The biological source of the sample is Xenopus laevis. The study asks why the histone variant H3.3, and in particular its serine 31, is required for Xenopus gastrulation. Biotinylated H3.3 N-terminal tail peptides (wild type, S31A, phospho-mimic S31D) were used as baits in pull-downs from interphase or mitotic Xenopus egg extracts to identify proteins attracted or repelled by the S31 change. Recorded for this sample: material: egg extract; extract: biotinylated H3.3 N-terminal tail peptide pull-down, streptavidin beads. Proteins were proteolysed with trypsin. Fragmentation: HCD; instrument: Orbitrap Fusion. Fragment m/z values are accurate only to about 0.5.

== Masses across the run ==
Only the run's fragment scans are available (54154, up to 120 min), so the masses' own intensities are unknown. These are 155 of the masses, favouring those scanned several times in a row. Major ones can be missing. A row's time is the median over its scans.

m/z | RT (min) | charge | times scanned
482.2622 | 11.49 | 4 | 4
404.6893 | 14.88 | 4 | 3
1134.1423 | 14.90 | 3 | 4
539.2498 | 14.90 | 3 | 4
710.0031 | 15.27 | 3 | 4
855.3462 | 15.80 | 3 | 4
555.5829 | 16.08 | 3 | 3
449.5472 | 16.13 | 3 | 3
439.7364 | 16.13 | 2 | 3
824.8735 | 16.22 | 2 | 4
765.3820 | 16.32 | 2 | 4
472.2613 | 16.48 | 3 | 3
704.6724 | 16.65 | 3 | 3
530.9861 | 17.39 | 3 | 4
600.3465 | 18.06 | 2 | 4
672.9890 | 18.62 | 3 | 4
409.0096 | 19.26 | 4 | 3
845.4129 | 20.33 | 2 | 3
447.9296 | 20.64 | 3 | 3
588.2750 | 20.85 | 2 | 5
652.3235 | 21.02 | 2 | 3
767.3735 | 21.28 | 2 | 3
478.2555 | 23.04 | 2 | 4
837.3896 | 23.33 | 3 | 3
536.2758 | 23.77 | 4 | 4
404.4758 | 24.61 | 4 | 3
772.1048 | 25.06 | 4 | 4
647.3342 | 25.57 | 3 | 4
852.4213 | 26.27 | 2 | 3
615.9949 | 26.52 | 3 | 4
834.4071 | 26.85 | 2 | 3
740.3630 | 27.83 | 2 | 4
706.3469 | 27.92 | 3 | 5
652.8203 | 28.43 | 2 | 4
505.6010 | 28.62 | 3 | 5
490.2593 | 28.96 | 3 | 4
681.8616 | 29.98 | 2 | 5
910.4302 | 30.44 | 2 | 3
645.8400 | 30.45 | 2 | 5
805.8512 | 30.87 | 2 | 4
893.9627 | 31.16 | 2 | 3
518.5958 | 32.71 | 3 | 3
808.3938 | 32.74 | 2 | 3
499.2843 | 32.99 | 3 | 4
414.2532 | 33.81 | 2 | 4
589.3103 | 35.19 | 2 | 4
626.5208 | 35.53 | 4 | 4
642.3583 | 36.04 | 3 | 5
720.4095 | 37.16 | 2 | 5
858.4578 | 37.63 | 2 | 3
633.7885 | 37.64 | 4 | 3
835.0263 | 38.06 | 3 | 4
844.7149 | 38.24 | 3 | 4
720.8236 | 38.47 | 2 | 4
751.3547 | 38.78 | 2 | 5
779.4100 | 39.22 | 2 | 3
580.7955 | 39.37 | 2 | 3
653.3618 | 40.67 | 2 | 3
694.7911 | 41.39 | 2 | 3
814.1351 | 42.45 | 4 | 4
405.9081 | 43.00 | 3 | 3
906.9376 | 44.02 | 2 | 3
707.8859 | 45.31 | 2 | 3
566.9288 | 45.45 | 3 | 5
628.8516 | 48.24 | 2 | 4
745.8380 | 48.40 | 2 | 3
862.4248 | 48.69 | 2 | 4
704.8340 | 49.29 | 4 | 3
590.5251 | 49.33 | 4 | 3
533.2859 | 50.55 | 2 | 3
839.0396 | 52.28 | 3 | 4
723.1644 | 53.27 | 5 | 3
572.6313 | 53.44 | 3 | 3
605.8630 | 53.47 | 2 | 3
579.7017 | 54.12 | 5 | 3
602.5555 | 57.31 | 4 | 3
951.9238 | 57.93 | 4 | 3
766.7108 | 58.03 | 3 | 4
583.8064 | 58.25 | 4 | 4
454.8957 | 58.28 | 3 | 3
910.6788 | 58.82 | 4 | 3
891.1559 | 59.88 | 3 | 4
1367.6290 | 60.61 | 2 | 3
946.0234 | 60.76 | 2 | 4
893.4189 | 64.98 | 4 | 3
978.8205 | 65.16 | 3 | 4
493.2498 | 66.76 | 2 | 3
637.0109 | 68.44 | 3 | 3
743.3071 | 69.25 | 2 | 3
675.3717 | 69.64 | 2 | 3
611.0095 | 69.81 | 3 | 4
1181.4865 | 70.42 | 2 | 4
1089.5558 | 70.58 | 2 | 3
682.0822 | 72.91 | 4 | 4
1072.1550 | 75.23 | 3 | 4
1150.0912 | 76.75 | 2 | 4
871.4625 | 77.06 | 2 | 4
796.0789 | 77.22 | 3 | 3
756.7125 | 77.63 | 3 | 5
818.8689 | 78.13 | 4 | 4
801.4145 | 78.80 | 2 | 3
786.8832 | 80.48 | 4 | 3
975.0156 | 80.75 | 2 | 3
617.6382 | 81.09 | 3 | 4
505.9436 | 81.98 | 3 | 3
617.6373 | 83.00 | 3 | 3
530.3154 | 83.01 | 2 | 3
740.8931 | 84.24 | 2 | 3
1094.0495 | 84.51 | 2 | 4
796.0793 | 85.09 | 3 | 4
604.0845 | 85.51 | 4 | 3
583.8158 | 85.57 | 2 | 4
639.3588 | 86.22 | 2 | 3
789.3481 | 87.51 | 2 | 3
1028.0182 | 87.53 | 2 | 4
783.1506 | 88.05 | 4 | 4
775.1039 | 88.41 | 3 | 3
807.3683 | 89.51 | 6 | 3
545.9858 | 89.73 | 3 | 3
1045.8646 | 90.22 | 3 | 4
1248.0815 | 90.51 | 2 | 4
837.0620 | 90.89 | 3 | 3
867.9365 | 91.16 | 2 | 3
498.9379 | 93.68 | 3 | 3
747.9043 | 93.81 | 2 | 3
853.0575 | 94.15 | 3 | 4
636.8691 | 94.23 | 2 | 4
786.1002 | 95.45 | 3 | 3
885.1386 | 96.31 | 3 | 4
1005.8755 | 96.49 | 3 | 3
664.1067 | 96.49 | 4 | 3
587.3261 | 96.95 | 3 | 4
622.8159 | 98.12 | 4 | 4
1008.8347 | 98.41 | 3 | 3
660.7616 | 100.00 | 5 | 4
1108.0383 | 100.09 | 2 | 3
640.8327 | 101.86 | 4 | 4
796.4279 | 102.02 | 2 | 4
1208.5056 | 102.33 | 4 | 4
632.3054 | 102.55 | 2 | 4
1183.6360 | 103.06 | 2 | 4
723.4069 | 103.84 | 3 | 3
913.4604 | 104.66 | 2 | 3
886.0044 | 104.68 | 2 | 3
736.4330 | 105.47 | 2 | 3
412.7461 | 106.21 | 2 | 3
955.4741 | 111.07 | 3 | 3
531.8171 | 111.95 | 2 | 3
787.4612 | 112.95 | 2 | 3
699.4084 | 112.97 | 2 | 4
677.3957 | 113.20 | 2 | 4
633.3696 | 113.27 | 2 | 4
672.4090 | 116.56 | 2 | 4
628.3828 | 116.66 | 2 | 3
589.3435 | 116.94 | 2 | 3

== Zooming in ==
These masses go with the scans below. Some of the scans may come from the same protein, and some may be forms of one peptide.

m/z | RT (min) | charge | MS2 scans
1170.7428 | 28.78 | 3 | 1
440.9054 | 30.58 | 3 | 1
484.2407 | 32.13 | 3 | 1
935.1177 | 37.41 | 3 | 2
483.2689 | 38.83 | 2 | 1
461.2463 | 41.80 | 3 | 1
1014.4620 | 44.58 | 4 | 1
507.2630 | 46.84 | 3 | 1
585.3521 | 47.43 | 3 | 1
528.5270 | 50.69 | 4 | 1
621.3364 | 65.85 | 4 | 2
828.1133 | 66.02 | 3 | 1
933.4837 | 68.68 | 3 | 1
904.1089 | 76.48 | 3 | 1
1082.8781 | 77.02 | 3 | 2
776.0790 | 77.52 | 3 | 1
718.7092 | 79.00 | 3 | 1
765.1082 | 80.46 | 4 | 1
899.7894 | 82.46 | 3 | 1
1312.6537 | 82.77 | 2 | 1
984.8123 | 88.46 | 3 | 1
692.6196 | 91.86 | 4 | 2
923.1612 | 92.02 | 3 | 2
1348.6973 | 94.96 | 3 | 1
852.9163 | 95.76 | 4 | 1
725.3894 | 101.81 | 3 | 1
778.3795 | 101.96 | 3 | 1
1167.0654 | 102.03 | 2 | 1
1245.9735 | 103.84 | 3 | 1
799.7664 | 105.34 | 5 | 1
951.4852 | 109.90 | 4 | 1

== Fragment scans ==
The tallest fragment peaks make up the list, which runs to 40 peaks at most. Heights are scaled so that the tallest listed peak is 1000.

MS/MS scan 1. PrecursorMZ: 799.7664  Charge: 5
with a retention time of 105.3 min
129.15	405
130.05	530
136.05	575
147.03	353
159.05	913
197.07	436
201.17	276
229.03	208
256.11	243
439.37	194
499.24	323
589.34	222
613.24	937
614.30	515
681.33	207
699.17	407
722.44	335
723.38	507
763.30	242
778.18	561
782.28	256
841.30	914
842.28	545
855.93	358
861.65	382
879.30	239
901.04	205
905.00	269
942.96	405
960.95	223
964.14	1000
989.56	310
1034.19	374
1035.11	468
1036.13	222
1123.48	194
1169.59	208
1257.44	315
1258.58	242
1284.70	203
Call: RVENNLDWSLMCPHECPGLEEVWGDKFEELYEK, 0.90
Peak annotations: 130.05: y1-NH3 | 136.05: immonium Y | 147.03: y1 | 159.05: immonium W | 256.11: b2 | 499.24: b4 | 613.24: b5 | 681.33: y5 | 841.30: b7 | 842.28: b7 isotope | 901.04: y14 2+ | 960.95: y24 3+ | 964.14: b16 2+ | 1034.19: y17 2+ | 1257.44: y10 | 1258.58: y10 isotope

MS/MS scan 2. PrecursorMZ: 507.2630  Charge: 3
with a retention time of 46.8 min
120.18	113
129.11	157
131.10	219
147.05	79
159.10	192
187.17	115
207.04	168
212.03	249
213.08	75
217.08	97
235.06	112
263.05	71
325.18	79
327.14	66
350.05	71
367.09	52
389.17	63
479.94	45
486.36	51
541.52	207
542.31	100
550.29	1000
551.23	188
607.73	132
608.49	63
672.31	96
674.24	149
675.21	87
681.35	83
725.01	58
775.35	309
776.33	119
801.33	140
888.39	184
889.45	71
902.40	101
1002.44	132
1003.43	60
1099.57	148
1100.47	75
Call: ASFDPNLTELREK, 0.99
Peak annotations: 120.18: immonium F | 129.11: y1-H2O | 147.05: y1 | 159.10: b2 | 217.08: y3 2+ | 367.09: y9 3+ | 550.29: y9 2+ | 607.73: y10 2+ | 672.31: y11-H2O 2+ | 674.24: y5 | 681.35: y11 2+ | 725.01: y12 2+ | 775.35: y6 | 776.33: y6 isotope | 888.39: y7 | 889.45: y7 isotope | 1002.44: y8 | 1003.43: y8 isotope | 1099.57: y9 | 1100.47: y9 isotope

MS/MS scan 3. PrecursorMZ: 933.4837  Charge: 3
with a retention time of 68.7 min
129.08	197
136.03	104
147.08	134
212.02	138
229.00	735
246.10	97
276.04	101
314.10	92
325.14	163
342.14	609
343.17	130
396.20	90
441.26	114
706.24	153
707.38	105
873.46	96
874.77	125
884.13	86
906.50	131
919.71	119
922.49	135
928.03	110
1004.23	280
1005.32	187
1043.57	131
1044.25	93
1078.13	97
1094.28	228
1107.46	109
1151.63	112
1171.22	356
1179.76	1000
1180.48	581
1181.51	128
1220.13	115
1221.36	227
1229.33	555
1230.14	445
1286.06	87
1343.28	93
Call: NNLVGNTNQVEVLQRDPNSPLYSVK, 0.99
Peak annotations: 129.08: y1-H2O | 136.03: immonium Y | 147.08: y1 | 212.02: b2-NH3 | 229.00: b2 | 246.10: y2 | 314.10: a3 | 325.14: b3-NH3 | 342.14: b3 | 441.26: b4 | 706.24: y6 | 873.46: y15 2+ | 922.49: y16 2+ | 1043.57: y18 2+ | 1094.28: y19 2+ | 1179.76: y21 2+ | 1220.13: y22-H2O 2+ | 1229.33: y22 2+ | 1286.06: y23 2+

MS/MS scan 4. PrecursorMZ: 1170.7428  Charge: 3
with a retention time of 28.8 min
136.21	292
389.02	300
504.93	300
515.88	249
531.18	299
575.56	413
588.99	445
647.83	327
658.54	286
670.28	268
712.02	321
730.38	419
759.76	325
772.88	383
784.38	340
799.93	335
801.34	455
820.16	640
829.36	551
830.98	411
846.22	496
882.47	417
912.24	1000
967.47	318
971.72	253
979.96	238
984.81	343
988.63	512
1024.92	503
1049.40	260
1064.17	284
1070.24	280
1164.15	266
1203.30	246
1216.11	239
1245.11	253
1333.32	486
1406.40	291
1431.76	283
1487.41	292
Call: no confident match

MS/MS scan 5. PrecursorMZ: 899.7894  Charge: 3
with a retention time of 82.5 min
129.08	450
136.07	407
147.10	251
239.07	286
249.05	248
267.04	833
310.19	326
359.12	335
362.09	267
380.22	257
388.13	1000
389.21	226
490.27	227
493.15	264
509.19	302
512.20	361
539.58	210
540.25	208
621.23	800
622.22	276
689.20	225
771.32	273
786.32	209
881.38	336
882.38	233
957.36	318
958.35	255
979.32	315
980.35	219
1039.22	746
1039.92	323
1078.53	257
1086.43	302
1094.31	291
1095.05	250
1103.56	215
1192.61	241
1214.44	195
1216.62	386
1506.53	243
Call: HELLQPFNVLYEKEGEYVAQYK, 0.99
Peak annotations: 129.08: y1-H2O | 136.07: immonium Y | 147.10: y1 | 239.07: a2 | 249.05: b2-H2O | 267.04: b2 | 310.19: y2 | 362.09: b3-H2O | 380.22: b3 | 490.27: b8 2+ | 493.15: b4 | 509.19: y4 | 539.58: b9 2+ | 621.23: b5 | 622.22: b5 isotope | 771.32: y6 | 957.36: y8 | 979.32: b8 | 980.35: b8 isotope | 1039.22: y17 2+ | 1078.53: b9 | 1086.43: y9 | 1095.05: b18 2+ | 1214.44: y10 | 1216.62: y20 2+ | 1506.53: y12

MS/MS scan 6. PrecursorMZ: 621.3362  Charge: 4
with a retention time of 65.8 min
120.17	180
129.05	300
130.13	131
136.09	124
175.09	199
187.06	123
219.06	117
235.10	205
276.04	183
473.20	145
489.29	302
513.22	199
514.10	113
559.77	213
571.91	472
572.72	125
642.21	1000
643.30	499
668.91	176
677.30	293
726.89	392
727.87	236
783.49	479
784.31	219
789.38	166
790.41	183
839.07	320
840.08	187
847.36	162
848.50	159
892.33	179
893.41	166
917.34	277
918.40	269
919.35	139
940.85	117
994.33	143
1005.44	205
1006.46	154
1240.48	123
Call: RVLSGEFQIVNPHLMKDLTER, 0.99
Peak annotations: 129.05: a1 | 175.09: y1 | 513.22: b5 | 571.91: y9 2+ | 642.21: b6 | 643.30: b6 isotope | 677.30: y11 2+ | 726.89: y12 2+ | 783.49: y13 2+ | 789.38: b7 | 847.36: y14 2+ | 892.33: y7 | 917.34: b8 | 1005.44: y8 | 1006.46: y8 isotope

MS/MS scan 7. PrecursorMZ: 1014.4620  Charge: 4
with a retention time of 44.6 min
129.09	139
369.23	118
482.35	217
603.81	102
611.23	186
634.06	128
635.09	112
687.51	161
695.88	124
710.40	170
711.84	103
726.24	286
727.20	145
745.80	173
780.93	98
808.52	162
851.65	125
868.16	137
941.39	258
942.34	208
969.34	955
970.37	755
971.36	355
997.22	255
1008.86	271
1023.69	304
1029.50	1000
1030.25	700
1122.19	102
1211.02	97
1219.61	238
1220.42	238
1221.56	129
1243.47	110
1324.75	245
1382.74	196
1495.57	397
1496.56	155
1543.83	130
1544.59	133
Call: RLVLEDNEPPEDGDEEQQQNGEDKAPTSNADSELSAK, 0.90
Peak annotations: 129.09: a1 or y1-H2O | 369.23: b3 | 482.35: b4 | 611.23: b5 | 634.06: y6 | 726.24: b6 | 727.20: b6 isotope | 941.39: a8 | 969.34: b8 | 970.37: b8 isotope | 997.22: y28 3+ | 1029.50: y29 3+ | 1219.61: y12 | 1324.75: y25 2+ | 1495.57: y28 2+ | 1543.83: y29 2+

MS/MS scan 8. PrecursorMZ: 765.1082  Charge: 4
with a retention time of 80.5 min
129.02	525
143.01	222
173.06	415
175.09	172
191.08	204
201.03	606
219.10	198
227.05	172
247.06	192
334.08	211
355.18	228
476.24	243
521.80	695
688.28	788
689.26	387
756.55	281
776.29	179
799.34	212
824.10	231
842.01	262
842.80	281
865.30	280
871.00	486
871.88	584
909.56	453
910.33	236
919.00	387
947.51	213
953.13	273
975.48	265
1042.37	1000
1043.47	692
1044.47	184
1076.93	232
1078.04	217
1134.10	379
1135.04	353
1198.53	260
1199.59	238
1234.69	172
Call: LSMDSGAENGFLHFYQSMPEKPDTTVR, 0.99
Peak annotations: 173.06: a2 | 175.09: y1 | 201.03: b2 | 476.24: y4 | 521.80: y9 2+ | 688.28: y6 | 689.26: y6 isotope | 756.55: y19 3+ | 776.29: y13 2+ | 799.34: y7-NH3 or y20 3+ | 871.00: y23 3+ | 909.56: y24 3+ or y15-H2O 2+ | 953.13: y25 3+ | 975.48: y16 2+ | 1042.37: y9 | 1043.47: y9 isotope | 1076.93: y18 2+ | 1134.10: y19 2+ | 1198.53: y20 2+

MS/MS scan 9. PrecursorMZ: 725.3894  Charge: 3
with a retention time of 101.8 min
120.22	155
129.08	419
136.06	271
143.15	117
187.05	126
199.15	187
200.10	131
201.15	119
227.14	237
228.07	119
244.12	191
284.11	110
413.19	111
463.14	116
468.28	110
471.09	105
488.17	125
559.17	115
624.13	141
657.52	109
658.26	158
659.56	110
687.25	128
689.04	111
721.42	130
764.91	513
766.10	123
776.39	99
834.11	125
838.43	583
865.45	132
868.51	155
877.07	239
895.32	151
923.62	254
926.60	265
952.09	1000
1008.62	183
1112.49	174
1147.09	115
Call: GTLGGLFSQILQGEDVVRER, 0.99
Peak annotations: 120.22: immonium F | 244.12: a3 | 488.17: b10 2+ | 559.17: y4 | 657.52: y11 2+ | 658.26: y5 | 721.42: y12 2+ | 764.91: y13 2+ | 838.43: y14 2+ | 895.32: y15 2+ | 923.62: y16 2+ | 952.09: y17 2+ | 1008.62: y18 2+

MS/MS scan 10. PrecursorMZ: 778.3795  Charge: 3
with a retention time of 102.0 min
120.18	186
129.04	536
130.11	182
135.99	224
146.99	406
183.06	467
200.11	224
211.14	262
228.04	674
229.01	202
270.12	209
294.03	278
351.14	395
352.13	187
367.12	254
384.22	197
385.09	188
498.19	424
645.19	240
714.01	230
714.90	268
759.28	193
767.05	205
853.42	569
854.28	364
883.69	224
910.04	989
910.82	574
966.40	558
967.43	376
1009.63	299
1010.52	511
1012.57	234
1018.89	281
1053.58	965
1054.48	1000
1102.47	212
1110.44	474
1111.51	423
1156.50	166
Call: LNSSIIYDRDFSYNFFGFK, 0.99
Peak annotations: 120.18: immonium F | 129.04: y1-H2O | 135.99: immonium Y | 146.99: y1 | 200.11: a2 | 228.04: b2 | 294.03: y2 | 351.14: y3 | 498.19: y4 | 645.19: y5 | 714.01: y11 2+ | 759.28: y6 | 853.42: y13 2+ | 910.04: y14 2+ | 966.40: y15 2+ | 1053.58: y17 2+ | 1110.44: y18 2+ | 1156.50: y9

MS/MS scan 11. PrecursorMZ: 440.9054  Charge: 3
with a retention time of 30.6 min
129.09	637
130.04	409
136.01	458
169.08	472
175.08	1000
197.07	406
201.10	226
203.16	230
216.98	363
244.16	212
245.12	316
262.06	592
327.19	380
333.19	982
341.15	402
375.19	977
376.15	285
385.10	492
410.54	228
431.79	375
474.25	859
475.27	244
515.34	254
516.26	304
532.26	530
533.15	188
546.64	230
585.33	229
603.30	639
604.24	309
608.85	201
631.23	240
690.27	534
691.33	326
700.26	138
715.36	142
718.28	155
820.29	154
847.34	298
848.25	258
Call: NNRFVSEVISR, 0.99
Peak annotations: 175.08: y1 | 201.10: a2 | 244.16: y2-H2O | 262.06: y2 | 375.19: y3 | 376.15: y3 isotope | 385.10: b3 | 474.25: y4 | 475.27: y4 isotope | 532.26: b4 | 533.15: b4 isotope | 546.64: y9 2+ | 585.33: y5-H2O | 603.30: y5 | 604.24: y5 isotope | 631.23: b5 | 690.27: y6 | 700.26: b6-H2O | 718.28: b6 | 847.34: b7

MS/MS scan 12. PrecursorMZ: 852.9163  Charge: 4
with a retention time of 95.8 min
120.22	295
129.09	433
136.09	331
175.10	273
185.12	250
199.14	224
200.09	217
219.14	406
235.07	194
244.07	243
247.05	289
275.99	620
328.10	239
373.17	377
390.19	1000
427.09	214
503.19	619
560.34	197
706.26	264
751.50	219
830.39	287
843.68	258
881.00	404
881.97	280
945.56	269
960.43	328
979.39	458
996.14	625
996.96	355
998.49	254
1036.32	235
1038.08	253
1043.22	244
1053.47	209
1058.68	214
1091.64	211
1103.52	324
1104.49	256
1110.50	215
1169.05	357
Call: AQQVWYAIIESQTETGTPYMLYKDACNRK selected as M+1, 0.90
Peak annotations: 129.09: y1-H2O | 136.09: immonium Y | 328.10: b3 | 427.09: b4 | 706.26: y6 | 751.50: y12 2+ | 830.39: y14 2+ or b7-NH3 | 881.00: y15 2+ | 945.56: y16 2+ | 960.43: b8 | 996.14: y17 2+ | 1103.52: y19 2+ | 1110.50: y9

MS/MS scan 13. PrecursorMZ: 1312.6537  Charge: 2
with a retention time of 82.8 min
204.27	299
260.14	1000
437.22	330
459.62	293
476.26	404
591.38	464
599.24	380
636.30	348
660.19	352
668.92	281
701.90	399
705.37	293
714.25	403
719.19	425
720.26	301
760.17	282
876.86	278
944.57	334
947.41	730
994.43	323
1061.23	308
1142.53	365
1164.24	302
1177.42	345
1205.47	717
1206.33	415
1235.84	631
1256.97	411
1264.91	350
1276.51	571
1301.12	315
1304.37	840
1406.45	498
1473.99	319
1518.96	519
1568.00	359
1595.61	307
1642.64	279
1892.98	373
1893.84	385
Call: ITSGPFEPDLYKSELEVQDSELK, 0.90
Peak annotations: 260.14: y2 | 476.26: y4 | 591.38: y5 | 714.25: b7-H2O | 719.19: y6 | 944.57: b9 | 947.41: y8 | 1205.47: y21 2+ | 1276.51: y11 | 1568.00: y13 | 1892.98: y16 | 1893.84: y16 isotope

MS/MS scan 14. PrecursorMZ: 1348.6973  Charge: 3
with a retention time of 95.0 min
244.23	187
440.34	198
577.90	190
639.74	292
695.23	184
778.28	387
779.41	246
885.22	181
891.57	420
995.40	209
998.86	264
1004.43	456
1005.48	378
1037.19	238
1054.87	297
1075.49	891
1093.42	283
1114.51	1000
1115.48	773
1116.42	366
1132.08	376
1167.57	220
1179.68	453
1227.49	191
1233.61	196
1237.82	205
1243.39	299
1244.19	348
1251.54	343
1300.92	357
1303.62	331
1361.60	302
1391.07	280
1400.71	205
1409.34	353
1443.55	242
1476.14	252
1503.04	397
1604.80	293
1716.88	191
Call: HGIRNSLLLAPMPTASTAQILGNNESIEPYTSNIYTR selected as M+1, 0.85
Peak annotations: 577.90: b11-H2O 2+ | 778.28: b7 | 779.41: b7 isotope | 891.57: b8 | 1004.43: b9 | 1037.19: b20 2+ | 1075.49: b10 | 1093.42: b21 2+ | 1114.51: y9 | 1115.48: y9 isotope | 1243.39: y10 | 1300.92: b25 2+ | 1303.62: b12 | 1361.60: y25-H2O 2+ | 1400.71: b13 or b27 2+ | 1443.55: y12 | 1476.14: y27-NH3 2+ or y27-H2O 2+

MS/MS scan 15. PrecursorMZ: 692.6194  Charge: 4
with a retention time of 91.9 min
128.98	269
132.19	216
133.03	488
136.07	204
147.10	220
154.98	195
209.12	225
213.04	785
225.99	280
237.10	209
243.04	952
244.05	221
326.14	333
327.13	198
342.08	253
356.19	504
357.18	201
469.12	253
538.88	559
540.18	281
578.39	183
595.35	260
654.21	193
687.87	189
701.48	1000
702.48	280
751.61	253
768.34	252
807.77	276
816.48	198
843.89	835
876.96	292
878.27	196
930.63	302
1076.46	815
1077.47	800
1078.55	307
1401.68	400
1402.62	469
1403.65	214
Call: NQIIANNGSIQNVPDIPADLKELYK, 0.99
Peak annotations: 128.98: y1-H2O | 136.07: immonium Y | 147.10: y1 | 225.99: b2-NH3 | 243.04: b2 | 356.19: b3 | 469.12: b4 | 538.88: y9 2+ or y14 3+ | 540.18: b5 | 595.35: y10 2+ | 654.21: b6 | 701.48: y12 2+ | 768.34: b7 | 807.77: y14 2+ | 930.63: b18 2+ | 1076.46: y9 | 1401.68: y12

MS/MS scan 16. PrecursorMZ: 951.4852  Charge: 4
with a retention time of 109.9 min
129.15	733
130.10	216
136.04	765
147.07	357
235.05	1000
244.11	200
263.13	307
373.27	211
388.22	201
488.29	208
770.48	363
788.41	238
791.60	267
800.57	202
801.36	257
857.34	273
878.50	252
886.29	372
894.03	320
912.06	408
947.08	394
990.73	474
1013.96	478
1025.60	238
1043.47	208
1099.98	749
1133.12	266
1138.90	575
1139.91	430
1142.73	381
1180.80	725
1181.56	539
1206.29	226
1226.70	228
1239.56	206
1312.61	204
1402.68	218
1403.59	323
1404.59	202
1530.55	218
Call: YVDQGGNKRPGAFAIYLEPWHYDVFDFLDLKK selected as M+1, 0.80; else YVDQGGN(+0.98)KRPGAFAIYLEPWHYDVFDFLDLKK, 0.05
Peak annotations, taking the likeliest candidate: 129.15: y1-H2O | 136.04: immonium Y | 147.07: y1 | 235.05: a2 | 263.13: b2 | 388.22: y3 | 488.29: b4-H2O | 770.48: y12 2+ | 878.50: y7 | 912.06: y14 2+ | 947.08: prec-H2O 4+ | 990.73: b18 2+ | 1013.96: b26 3+ | 1025.60: y8 | 1099.98: y28 3+ | 1138.90: b29 3+ | 1142.73: y29 3+ | 1180.80: y30 3+ | 1226.70: b12-NH3 | 1239.56: y10 | 1402.68: y11

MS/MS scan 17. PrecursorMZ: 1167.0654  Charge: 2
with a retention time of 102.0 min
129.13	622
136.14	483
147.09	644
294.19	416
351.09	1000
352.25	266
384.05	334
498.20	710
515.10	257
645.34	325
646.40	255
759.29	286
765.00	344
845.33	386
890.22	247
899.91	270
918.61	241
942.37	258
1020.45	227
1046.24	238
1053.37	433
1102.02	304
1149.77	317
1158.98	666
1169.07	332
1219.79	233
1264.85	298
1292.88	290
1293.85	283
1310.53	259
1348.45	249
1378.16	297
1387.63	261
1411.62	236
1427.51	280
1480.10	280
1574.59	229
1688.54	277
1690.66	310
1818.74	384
The same neutral mass as scan 10, in a different charge state and at about the same time. Recurring here: scan 10's y1, y2, y3, y4, y5, y6 and y17 2+.
Call: LNSSIIYDRDFSYNFFGFK, 0.99
Peak annotations: 129.13: y1-H2O | 136.14: immonium Y | 147.09: y1 | 294.19: y2 | 351.09: y3 | 352.25: y3 isotope | 384.05: b4-H2O | 498.20: y4 | 515.10: b5 | 645.34: y5 | 759.29: y6 | 918.61: b15 2+ | 1020.45: b17 2+ | 1053.37: y17 2+ | 1158.98: prec-NH3 2+ | 1411.62: b12 | 1427.51: y11 | 1574.59: b13 | 1688.54: b14 or y13-NH3 | 1818.74: y14

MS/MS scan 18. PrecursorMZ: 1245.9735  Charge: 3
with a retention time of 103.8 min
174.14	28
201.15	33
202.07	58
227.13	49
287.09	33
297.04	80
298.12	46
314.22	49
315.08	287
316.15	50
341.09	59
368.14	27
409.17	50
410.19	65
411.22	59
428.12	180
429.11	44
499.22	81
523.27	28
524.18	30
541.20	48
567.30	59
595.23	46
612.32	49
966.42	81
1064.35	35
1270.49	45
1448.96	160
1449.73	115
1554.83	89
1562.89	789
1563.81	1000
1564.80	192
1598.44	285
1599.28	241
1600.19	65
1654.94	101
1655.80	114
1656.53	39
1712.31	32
Call: NSLLLAPMPTASTAQILGNNESIEPYTSNIYTRR, 0.90
Peak annotations: 174.14: a2 | 202.07: b2 | 287.09: a3 | 297.04: b3-H2O | 314.22: y2-NH3 | 315.08: b3 | 410.19: b4-H2O | 428.12: b4 | 429.11: b4 isotope | 523.27: b5-H2O | 524.18: b5-NH3 | 541.20: b5 | 612.32: b6 | 966.42: y26 3+ | 1448.96: y26 2+ or b28-H2O 2+ | 1562.89: y28 2+ | 1598.44: y29 2+ | 1654.94: y30 2+

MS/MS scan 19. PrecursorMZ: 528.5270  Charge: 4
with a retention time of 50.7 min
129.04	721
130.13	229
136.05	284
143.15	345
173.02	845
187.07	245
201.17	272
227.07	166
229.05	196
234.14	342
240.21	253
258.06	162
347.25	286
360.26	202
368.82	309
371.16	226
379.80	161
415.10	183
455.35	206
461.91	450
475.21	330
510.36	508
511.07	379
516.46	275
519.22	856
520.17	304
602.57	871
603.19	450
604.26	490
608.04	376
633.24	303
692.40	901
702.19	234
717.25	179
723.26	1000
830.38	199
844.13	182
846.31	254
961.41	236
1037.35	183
Call: KIEHLDADDIDEIEKISK, 0.99
Peak annotations: 129.04: y1-H2O | 234.14: y2 | 347.25: y3 | 368.82: b6 2+ | 371.16: b3 | 461.91: b8 2+ | 475.21: y4 | 510.36: b9-H2O 2+ | 519.22: b9 2+ | 603.19: b5-H2O | 604.26: y5 | 633.24: b11 2+ | 717.25: y6 | 846.31: y7 | 961.41: y8 | 1037.35: b9

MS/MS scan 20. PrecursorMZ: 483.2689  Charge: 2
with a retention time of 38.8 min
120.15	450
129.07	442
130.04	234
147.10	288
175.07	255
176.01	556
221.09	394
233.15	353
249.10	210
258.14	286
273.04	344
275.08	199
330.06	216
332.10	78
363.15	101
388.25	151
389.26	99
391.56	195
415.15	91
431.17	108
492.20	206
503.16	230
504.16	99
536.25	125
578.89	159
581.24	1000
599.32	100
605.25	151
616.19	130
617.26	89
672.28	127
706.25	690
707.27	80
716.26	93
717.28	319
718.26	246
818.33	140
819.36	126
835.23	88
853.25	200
Call: FTTIDIQK, 0.99
Peak annotations: 129.07: y1-H2O | 147.10: y1 | 221.09: a2 | 249.10: b2 | 258.14: y2-NH3 | 275.08: y2 | 332.10: b3-H2O | 388.25: y3 | 503.16: y4 | 504.16: y4 isotope | 599.32: y5-NH3 | 616.19: y5 | 717.28: y6 | 818.33: y7

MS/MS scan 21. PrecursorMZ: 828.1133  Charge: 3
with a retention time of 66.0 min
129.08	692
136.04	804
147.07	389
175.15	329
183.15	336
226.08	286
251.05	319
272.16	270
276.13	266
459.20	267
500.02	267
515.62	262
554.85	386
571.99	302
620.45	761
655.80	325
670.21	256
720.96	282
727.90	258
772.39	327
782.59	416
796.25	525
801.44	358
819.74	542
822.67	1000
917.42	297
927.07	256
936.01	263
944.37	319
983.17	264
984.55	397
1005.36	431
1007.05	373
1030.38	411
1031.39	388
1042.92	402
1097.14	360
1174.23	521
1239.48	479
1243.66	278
The same neutral mass as scan 6, at another charge and at about the same time. Shared peaks include that scan's b8, y1 and y8.
Call: RVLSGEFQIVNPHLMKDLTER, 0.90
Peak annotations: 129.08: a1 or b2 2+ | 175.15: y1 | 459.20: b8 2+ | 500.02: y4-H2O | 515.62: b9 2+ | 620.45: y10 2+ | 655.80: b17 3+ | 796.25: b14 2+ | 917.42: b8 | 983.17: b17 2+ | 1005.36: y8 | 1030.38: b9 | 1239.48: y10 | 1243.66: b11

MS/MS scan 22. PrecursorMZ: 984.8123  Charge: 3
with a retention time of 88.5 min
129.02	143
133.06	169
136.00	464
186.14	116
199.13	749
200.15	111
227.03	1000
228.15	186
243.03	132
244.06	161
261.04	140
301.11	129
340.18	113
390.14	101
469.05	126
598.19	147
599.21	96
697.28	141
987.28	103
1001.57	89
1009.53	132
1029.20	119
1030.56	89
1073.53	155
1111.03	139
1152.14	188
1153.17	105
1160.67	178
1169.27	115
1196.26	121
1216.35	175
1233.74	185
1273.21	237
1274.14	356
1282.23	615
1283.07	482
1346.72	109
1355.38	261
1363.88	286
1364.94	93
Call: ILYPELEEVKALDDTDRGAGGFGSTGQN, 0.90
Peak annotations: 133.06: y1 | 136.00: immonium Y | 199.13: a2 | 227.03: b2 | 243.03: y2-H2O | 244.06: y2-NH3 or b4 2+ | 261.04: y2 | 301.11: y3-NH3 | 390.14: b3 | 598.19: b5-H2O | 987.28: b8 | 1169.27: y23 2+ | 1233.74: y24 2+ | 1273.21: y25-H2O 2+ | 1282.23: y25 2+ | 1346.72: b26 2+ | 1363.88: y26 2+

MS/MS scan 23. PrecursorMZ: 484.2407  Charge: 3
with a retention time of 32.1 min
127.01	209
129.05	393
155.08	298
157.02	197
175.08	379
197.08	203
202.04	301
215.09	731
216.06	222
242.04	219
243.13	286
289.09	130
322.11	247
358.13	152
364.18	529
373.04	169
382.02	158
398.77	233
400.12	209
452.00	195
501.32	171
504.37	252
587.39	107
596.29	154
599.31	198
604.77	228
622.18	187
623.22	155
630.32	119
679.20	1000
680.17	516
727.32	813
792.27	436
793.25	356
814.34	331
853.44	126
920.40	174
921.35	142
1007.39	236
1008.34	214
Call: LESNSQIGHYFR, 0.99
Peak annotations: 157.02: y1-H2O | 175.08: y1 | 215.09: a2 | 243.13: b2 or y3 2+ | 322.11: y2 | 504.37: y8 2+ | 604.77: y10 2+ | 622.18: y4 | 679.20: y5 | 680.17: y5 isotope | 792.27: y6 | 920.40: y7 | 1007.39: y8

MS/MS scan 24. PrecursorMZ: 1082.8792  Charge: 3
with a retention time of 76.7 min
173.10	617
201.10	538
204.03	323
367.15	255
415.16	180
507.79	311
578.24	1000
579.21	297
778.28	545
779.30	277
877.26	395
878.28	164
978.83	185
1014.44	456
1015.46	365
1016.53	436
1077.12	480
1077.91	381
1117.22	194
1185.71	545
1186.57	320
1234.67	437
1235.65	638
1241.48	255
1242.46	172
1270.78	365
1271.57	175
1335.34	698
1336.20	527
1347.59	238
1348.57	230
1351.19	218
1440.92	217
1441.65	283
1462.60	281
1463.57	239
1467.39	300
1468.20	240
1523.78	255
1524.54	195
Call: TVITMAADRGAFIDQSQSLNIHVAEPNYGK, 0.99
Peak annotations: 173.10: a2 | 201.10: b2 | 204.03: y2 | 367.15: y3 | 415.16: b4 | 507.79: y9 2+ | 578.24: y5 | 579.21: y5 isotope | 778.28: y7 | 779.30: y7 isotope | 877.26: y8 | 878.28: y8 isotope | 978.83: y27 3+ | 1014.44: y9 | 1015.46: y9 isotope | 1016.53: b10 | 1077.12: prec-H2O 3+ | 1117.22: b21 2+ | 1185.71: b22 2+ | 1234.67: b12 | 1241.48: y11 | 1242.46: y11 isotope | 1270.78: b24 2+ | 1335.34: b25 2+ | 1347.59: b13 | 1348.57: b13 isotope | 1351.19: y25 2+ | 1440.92: b27 2+ | 1441.65: y13 | 1462.60: b14 | 1463.57: b14 isotope | 1467.39: y27 2+ | 1523.78: y28 2+

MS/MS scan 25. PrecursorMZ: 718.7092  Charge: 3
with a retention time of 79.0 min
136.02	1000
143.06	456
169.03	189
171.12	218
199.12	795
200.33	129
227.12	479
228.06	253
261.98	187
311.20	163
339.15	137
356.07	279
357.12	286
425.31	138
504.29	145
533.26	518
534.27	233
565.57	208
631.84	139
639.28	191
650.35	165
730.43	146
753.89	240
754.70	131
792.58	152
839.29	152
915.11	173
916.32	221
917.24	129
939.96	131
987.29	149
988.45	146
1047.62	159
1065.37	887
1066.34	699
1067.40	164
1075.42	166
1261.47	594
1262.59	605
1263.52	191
Call: IIEINFYPVPEAEYSNKK, 0.90
Peak annotations: 136.02: immonium Y | 199.12: a2 | 227.12: b2 | 356.07: b3 | 533.26: y9 2+ | 639.28: y5 | 730.43: b6 | 839.29: y7 | 1065.37: y9 | 1066.34: y9 isotope | 1261.47: y11

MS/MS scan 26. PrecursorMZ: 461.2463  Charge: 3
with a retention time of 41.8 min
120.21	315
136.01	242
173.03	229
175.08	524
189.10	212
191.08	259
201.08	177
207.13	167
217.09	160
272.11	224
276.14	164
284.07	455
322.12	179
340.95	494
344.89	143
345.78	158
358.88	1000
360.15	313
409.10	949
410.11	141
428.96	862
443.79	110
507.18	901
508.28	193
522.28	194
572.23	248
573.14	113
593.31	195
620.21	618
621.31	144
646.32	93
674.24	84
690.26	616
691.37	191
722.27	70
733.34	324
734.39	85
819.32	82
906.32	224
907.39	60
Call: LSFQSEPALPHR, 0.99
Peak annotations: 120.21: immonium F | 173.03: a2 | 175.08: y1 | 201.08: b2 | 345.78: y6 2+ or y9 3+ | 409.10: y3 | 522.28: y4 | 593.31: y5 | 674.24: b6-H2O | 690.26: y6 | 691.37: y6 isotope | 819.32: y7 | 906.32: y8 | 907.39: y8 isotope

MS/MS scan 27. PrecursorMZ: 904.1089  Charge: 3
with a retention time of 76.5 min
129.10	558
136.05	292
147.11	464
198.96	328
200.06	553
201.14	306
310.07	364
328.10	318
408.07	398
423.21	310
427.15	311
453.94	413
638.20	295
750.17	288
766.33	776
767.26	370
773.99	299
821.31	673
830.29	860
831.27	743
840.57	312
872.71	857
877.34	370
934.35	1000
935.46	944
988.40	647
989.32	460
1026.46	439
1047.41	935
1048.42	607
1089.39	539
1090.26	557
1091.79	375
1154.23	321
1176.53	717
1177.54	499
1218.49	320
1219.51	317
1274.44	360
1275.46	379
Call: AQQVWHAIIESQTETGTPYM(+15.99)LYK, 0.99
Peak annotations: 129.10: y1-H2O | 136.05: immonium Y | 147.11: y1 | 200.06: b2 | 310.07: y2 | 328.10: b3 | 423.21: y3 | 427.15: b4 | 750.17: b6 | 821.31: b7 | 830.29: y6 | 934.35: b8 | 988.40: y8 | 989.32: y8 isotope | 1047.41: b9 | 1048.42: b9 isotope | 1089.39: y9 | 1176.53: b10 | 1177.54: b10 isotope | 1218.49: y10

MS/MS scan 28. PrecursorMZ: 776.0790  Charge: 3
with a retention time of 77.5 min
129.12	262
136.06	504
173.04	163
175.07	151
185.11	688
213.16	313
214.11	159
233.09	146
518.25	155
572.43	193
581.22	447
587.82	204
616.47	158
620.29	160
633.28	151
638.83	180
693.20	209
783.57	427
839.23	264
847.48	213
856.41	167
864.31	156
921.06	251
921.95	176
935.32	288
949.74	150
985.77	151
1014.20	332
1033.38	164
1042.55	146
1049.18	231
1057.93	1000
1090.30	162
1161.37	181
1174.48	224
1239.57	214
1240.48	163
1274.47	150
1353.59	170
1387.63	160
Compared with scan 21, the neutral mass is about 156.10 Da lighter. The peaks in common include that scan's y1, y10 and y10 2+.
Call: VLSGEFQIVNPHLMKDLTER, 0.99
Peak annotations: 175.07: y1 | 185.11: a2 | 213.16: b2 | 518.25: y4 | 620.29: y10 2+ | 633.28: y5 or b6 | 783.57: y13 2+ or b14 2+ | 847.48: y14 2+ or b15 2+ | 856.41: b8-H2O | 921.06: y15 2+ | 985.77: y16 2+ | 1014.20: y17 2+ | 1057.93: y18 2+ | 1239.57: y10 | 1240.48: y10 isotope | 1353.59: y11

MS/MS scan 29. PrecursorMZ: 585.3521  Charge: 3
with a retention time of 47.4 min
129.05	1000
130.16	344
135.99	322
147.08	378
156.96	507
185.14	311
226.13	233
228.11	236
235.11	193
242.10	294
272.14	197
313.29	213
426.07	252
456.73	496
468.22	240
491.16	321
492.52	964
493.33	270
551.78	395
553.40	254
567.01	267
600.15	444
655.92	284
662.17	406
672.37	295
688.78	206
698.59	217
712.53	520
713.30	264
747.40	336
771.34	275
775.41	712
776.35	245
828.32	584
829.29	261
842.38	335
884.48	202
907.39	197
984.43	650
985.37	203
Call: TPLRPPIHAVLNNLAK, 0.99
Peak annotations: 129.05: y1-H2O | 147.08: y1 | 235.11: b4 2+ | 456.73: b8 2+ | 468.22: b4 | 492.52: b9 2+ | 551.78: y15 3+ | 662.17: b6 | 672.37: y6 | 712.53: b13 2+ | 771.34: y7 | 775.41: b7 | 776.35: b7 isotope | 842.38: y8

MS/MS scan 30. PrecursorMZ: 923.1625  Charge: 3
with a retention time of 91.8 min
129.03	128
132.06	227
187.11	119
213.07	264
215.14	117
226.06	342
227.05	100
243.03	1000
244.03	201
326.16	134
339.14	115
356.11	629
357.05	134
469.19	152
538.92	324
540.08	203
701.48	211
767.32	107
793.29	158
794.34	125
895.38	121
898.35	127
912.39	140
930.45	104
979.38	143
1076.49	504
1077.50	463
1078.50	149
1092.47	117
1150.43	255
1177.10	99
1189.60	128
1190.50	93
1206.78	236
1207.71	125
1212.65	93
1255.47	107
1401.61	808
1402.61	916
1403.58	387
Same neutral mass as scan 15, at another charge and at about the same time. Shared peaks include that scan's b2, b3, b4, b18 2+, y9, y12 and y12 2+.
Call: NQIIANNGSIQNVPDIPADLKELYK, 0.90
Peak annotations: 129.03: y1-H2O | 226.06: b2-NH3 or b4-H2O 2+ | 243.03: b2 | 339.14: b3-NH3 | 356.11: b3 | 357.05: b3 isotope | 469.19: b4 | 538.92: y14 3+ or y9 2+ | 701.48: y12 2+ | 767.32: y21 3+ | 793.29: y6 | 895.38: b9-NH3 or b17 2+ | 912.39: b9 | 930.45: b18 2+ | 979.38: y8 | 1076.49: y9 | 1150.43: y21 2+ | 1189.60: y10 | 1190.50: y10 isotope | 1206.78: y22 2+ | 1401.61: y12

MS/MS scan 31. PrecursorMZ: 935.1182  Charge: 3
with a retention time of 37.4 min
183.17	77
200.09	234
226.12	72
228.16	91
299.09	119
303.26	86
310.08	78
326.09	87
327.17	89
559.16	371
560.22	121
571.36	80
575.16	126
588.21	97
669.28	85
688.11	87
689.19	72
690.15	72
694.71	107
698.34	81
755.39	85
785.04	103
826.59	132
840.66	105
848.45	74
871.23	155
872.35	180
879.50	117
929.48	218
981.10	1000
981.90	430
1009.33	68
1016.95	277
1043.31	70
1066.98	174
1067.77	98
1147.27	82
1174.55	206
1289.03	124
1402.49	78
Call: QVVESQTAPPAGEHVNDQEVEPSVEK, 0.90
Peak annotations: 200.09: a2 | 228.16: b2 | 299.09: a3 | 310.08: b3-NH3 | 327.17: b3 | 559.16: y5 | 560.22: y5 isotope | 571.36: y10-H2O 2+ | 688.11: y6 | 755.39: y13 2+ | 826.59: y23 3+ | 848.45: y15 2+ | 929.48: prec-H2O 3+ | 981.10: y18 2+ | 1016.95: y19 2+ | 1066.98: y20 2+ | 1174.55: y22 2+ | 1289.03: y24 2+

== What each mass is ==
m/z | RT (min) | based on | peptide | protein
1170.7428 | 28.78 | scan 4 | no label | -
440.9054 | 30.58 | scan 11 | NNRFVSEVISR | msh2.L
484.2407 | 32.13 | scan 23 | LESNSQIGHYFR | msh2.L
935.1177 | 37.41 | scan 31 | QVVESQTAPPAGEHVNDQEVEPSVEK | cdca3.L
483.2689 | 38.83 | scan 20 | FTTIDIQK | msh2.L
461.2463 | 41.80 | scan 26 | LSFQSEPALPHR | cdca3.L
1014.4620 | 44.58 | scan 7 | RLVLEDNEPPEDGDEEQQQNGEDKAPTSNADSELSAK | efhd1.L
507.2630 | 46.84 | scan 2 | ASFDPNLTELREK | msh2.L
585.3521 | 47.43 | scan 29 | TPLRPPIHAVLNNLAK | cdca3.L
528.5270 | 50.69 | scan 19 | KIEHLDADDIDEIEKISK | ddx19b.S
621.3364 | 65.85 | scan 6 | RVLSGEFQIVNPHLMKDLTER | rrm1.S
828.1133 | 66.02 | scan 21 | RVLSGEFQIVNPHLMKDLTER | rrm1.S
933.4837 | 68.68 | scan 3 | NNLVGNTNQVEVLQRDPNSPLYSVK | ddx19b.S
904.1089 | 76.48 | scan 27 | AQQVWHAIIESQTETGTPYM(+15.99)LYK | a variant or close relative of rrm1.S
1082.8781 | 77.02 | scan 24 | TVITMAADRGAFIDQSQSLNIHVAEPNYGK | rrm1.S
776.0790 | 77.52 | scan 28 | VLSGEFQIVNPHLMKDLTER | rrm1.S
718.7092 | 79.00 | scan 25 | IIEINFYPVPEAEYSNKK | rrm1.S
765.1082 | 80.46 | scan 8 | LSMDSGAENGFLHFYQSMPEKPDTTVR | msh2.L
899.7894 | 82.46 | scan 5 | HELLQPFNVLYEKEGEYVAQYK | Pa2g4
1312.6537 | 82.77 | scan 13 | ITSGPFEPDLYKSELEVQDSELK | Pa2g4
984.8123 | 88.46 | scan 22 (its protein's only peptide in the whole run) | ILYPELEEVKALDDTDRGAGGFGSTGQN | Deoxyuridine 5'-triphosphate nucleotidohydrolase (A0A974DES1) (rests on one peptide)
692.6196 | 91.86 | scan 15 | NQIIANNGSIQNVPDIPADLKELYK | rrm1.S
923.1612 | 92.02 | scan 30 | NQIIANNGSIQNVPDIPADLKELYK | rrm1.S
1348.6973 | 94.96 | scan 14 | HGIRNSLLLAPMPTASTAQILGNNESIEPYTSNIYTR selected as M+1 | rrm1.S
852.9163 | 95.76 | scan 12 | AQQVWYAIIESQTETGTPYMLYKDACNRK selected as M+1 | rrm1.S
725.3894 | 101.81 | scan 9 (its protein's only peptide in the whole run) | GTLGGLFSQILQGEDVVRER | api5-b (rests on one peptide)
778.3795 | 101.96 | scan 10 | LNSSIIYDRDFSYNFFGFK | rrm1.S
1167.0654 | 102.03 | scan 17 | LNSSIIYDRDFSYNFFGFK | rrm1.S
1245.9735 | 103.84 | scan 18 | NSLLLAPMPTASTAQILGNNESIEPYTSNIYTRR | rrm1.S
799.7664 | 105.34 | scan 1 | RVENNLDWSLMCPHECPGLEEVWGDKFEELYEK | rrm1.S
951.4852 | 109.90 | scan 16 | YVDQGGNKRPGAFAIYLEPWHYDVFDFLDLKK selected as M+1 (uncertain) | a variant or close relative of rrm1.S

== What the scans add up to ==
- Scans 1, 6, 10, 12, 14, 15, 16, 17, 18, 21, 24, 25, 27, 28 and 30: 12 peptides of Ribonucleoside-diphosphate reductase (rrm1.S, A0A8J1MGU0) or of its close relatives.
- Scans 2, 8, 11, 20 and 23: 5 peptides of DNA mismatch repair protein (msh2.L, A0A1L8G6D6). These scans cover residues 9-35, 471-483, 512-523, 538-545 and 917-927 of its 932 residues.
- Scans 3 and 19: 2 peptides of RNA helicase (ddx19b.S, Q7ZWV1). These scans cover residues 77-101 and 470-487 of its 487 residues.
- Scans 5 and 13: 2 peptides of Proliferation-associated protein 2G4 (Pa2g4, Q7ZXR5). These scans cover residues 304-325 and 338-360 of its 395 residues.
- Scans 26, 29 and 31: 3 peptides of Cell division cycle-associated protein 3 isoform X1 (cdca3.L, A0A8J1LBT0). These scans cover residues 78-93, 124-149 and 312-323 of its 348 residues.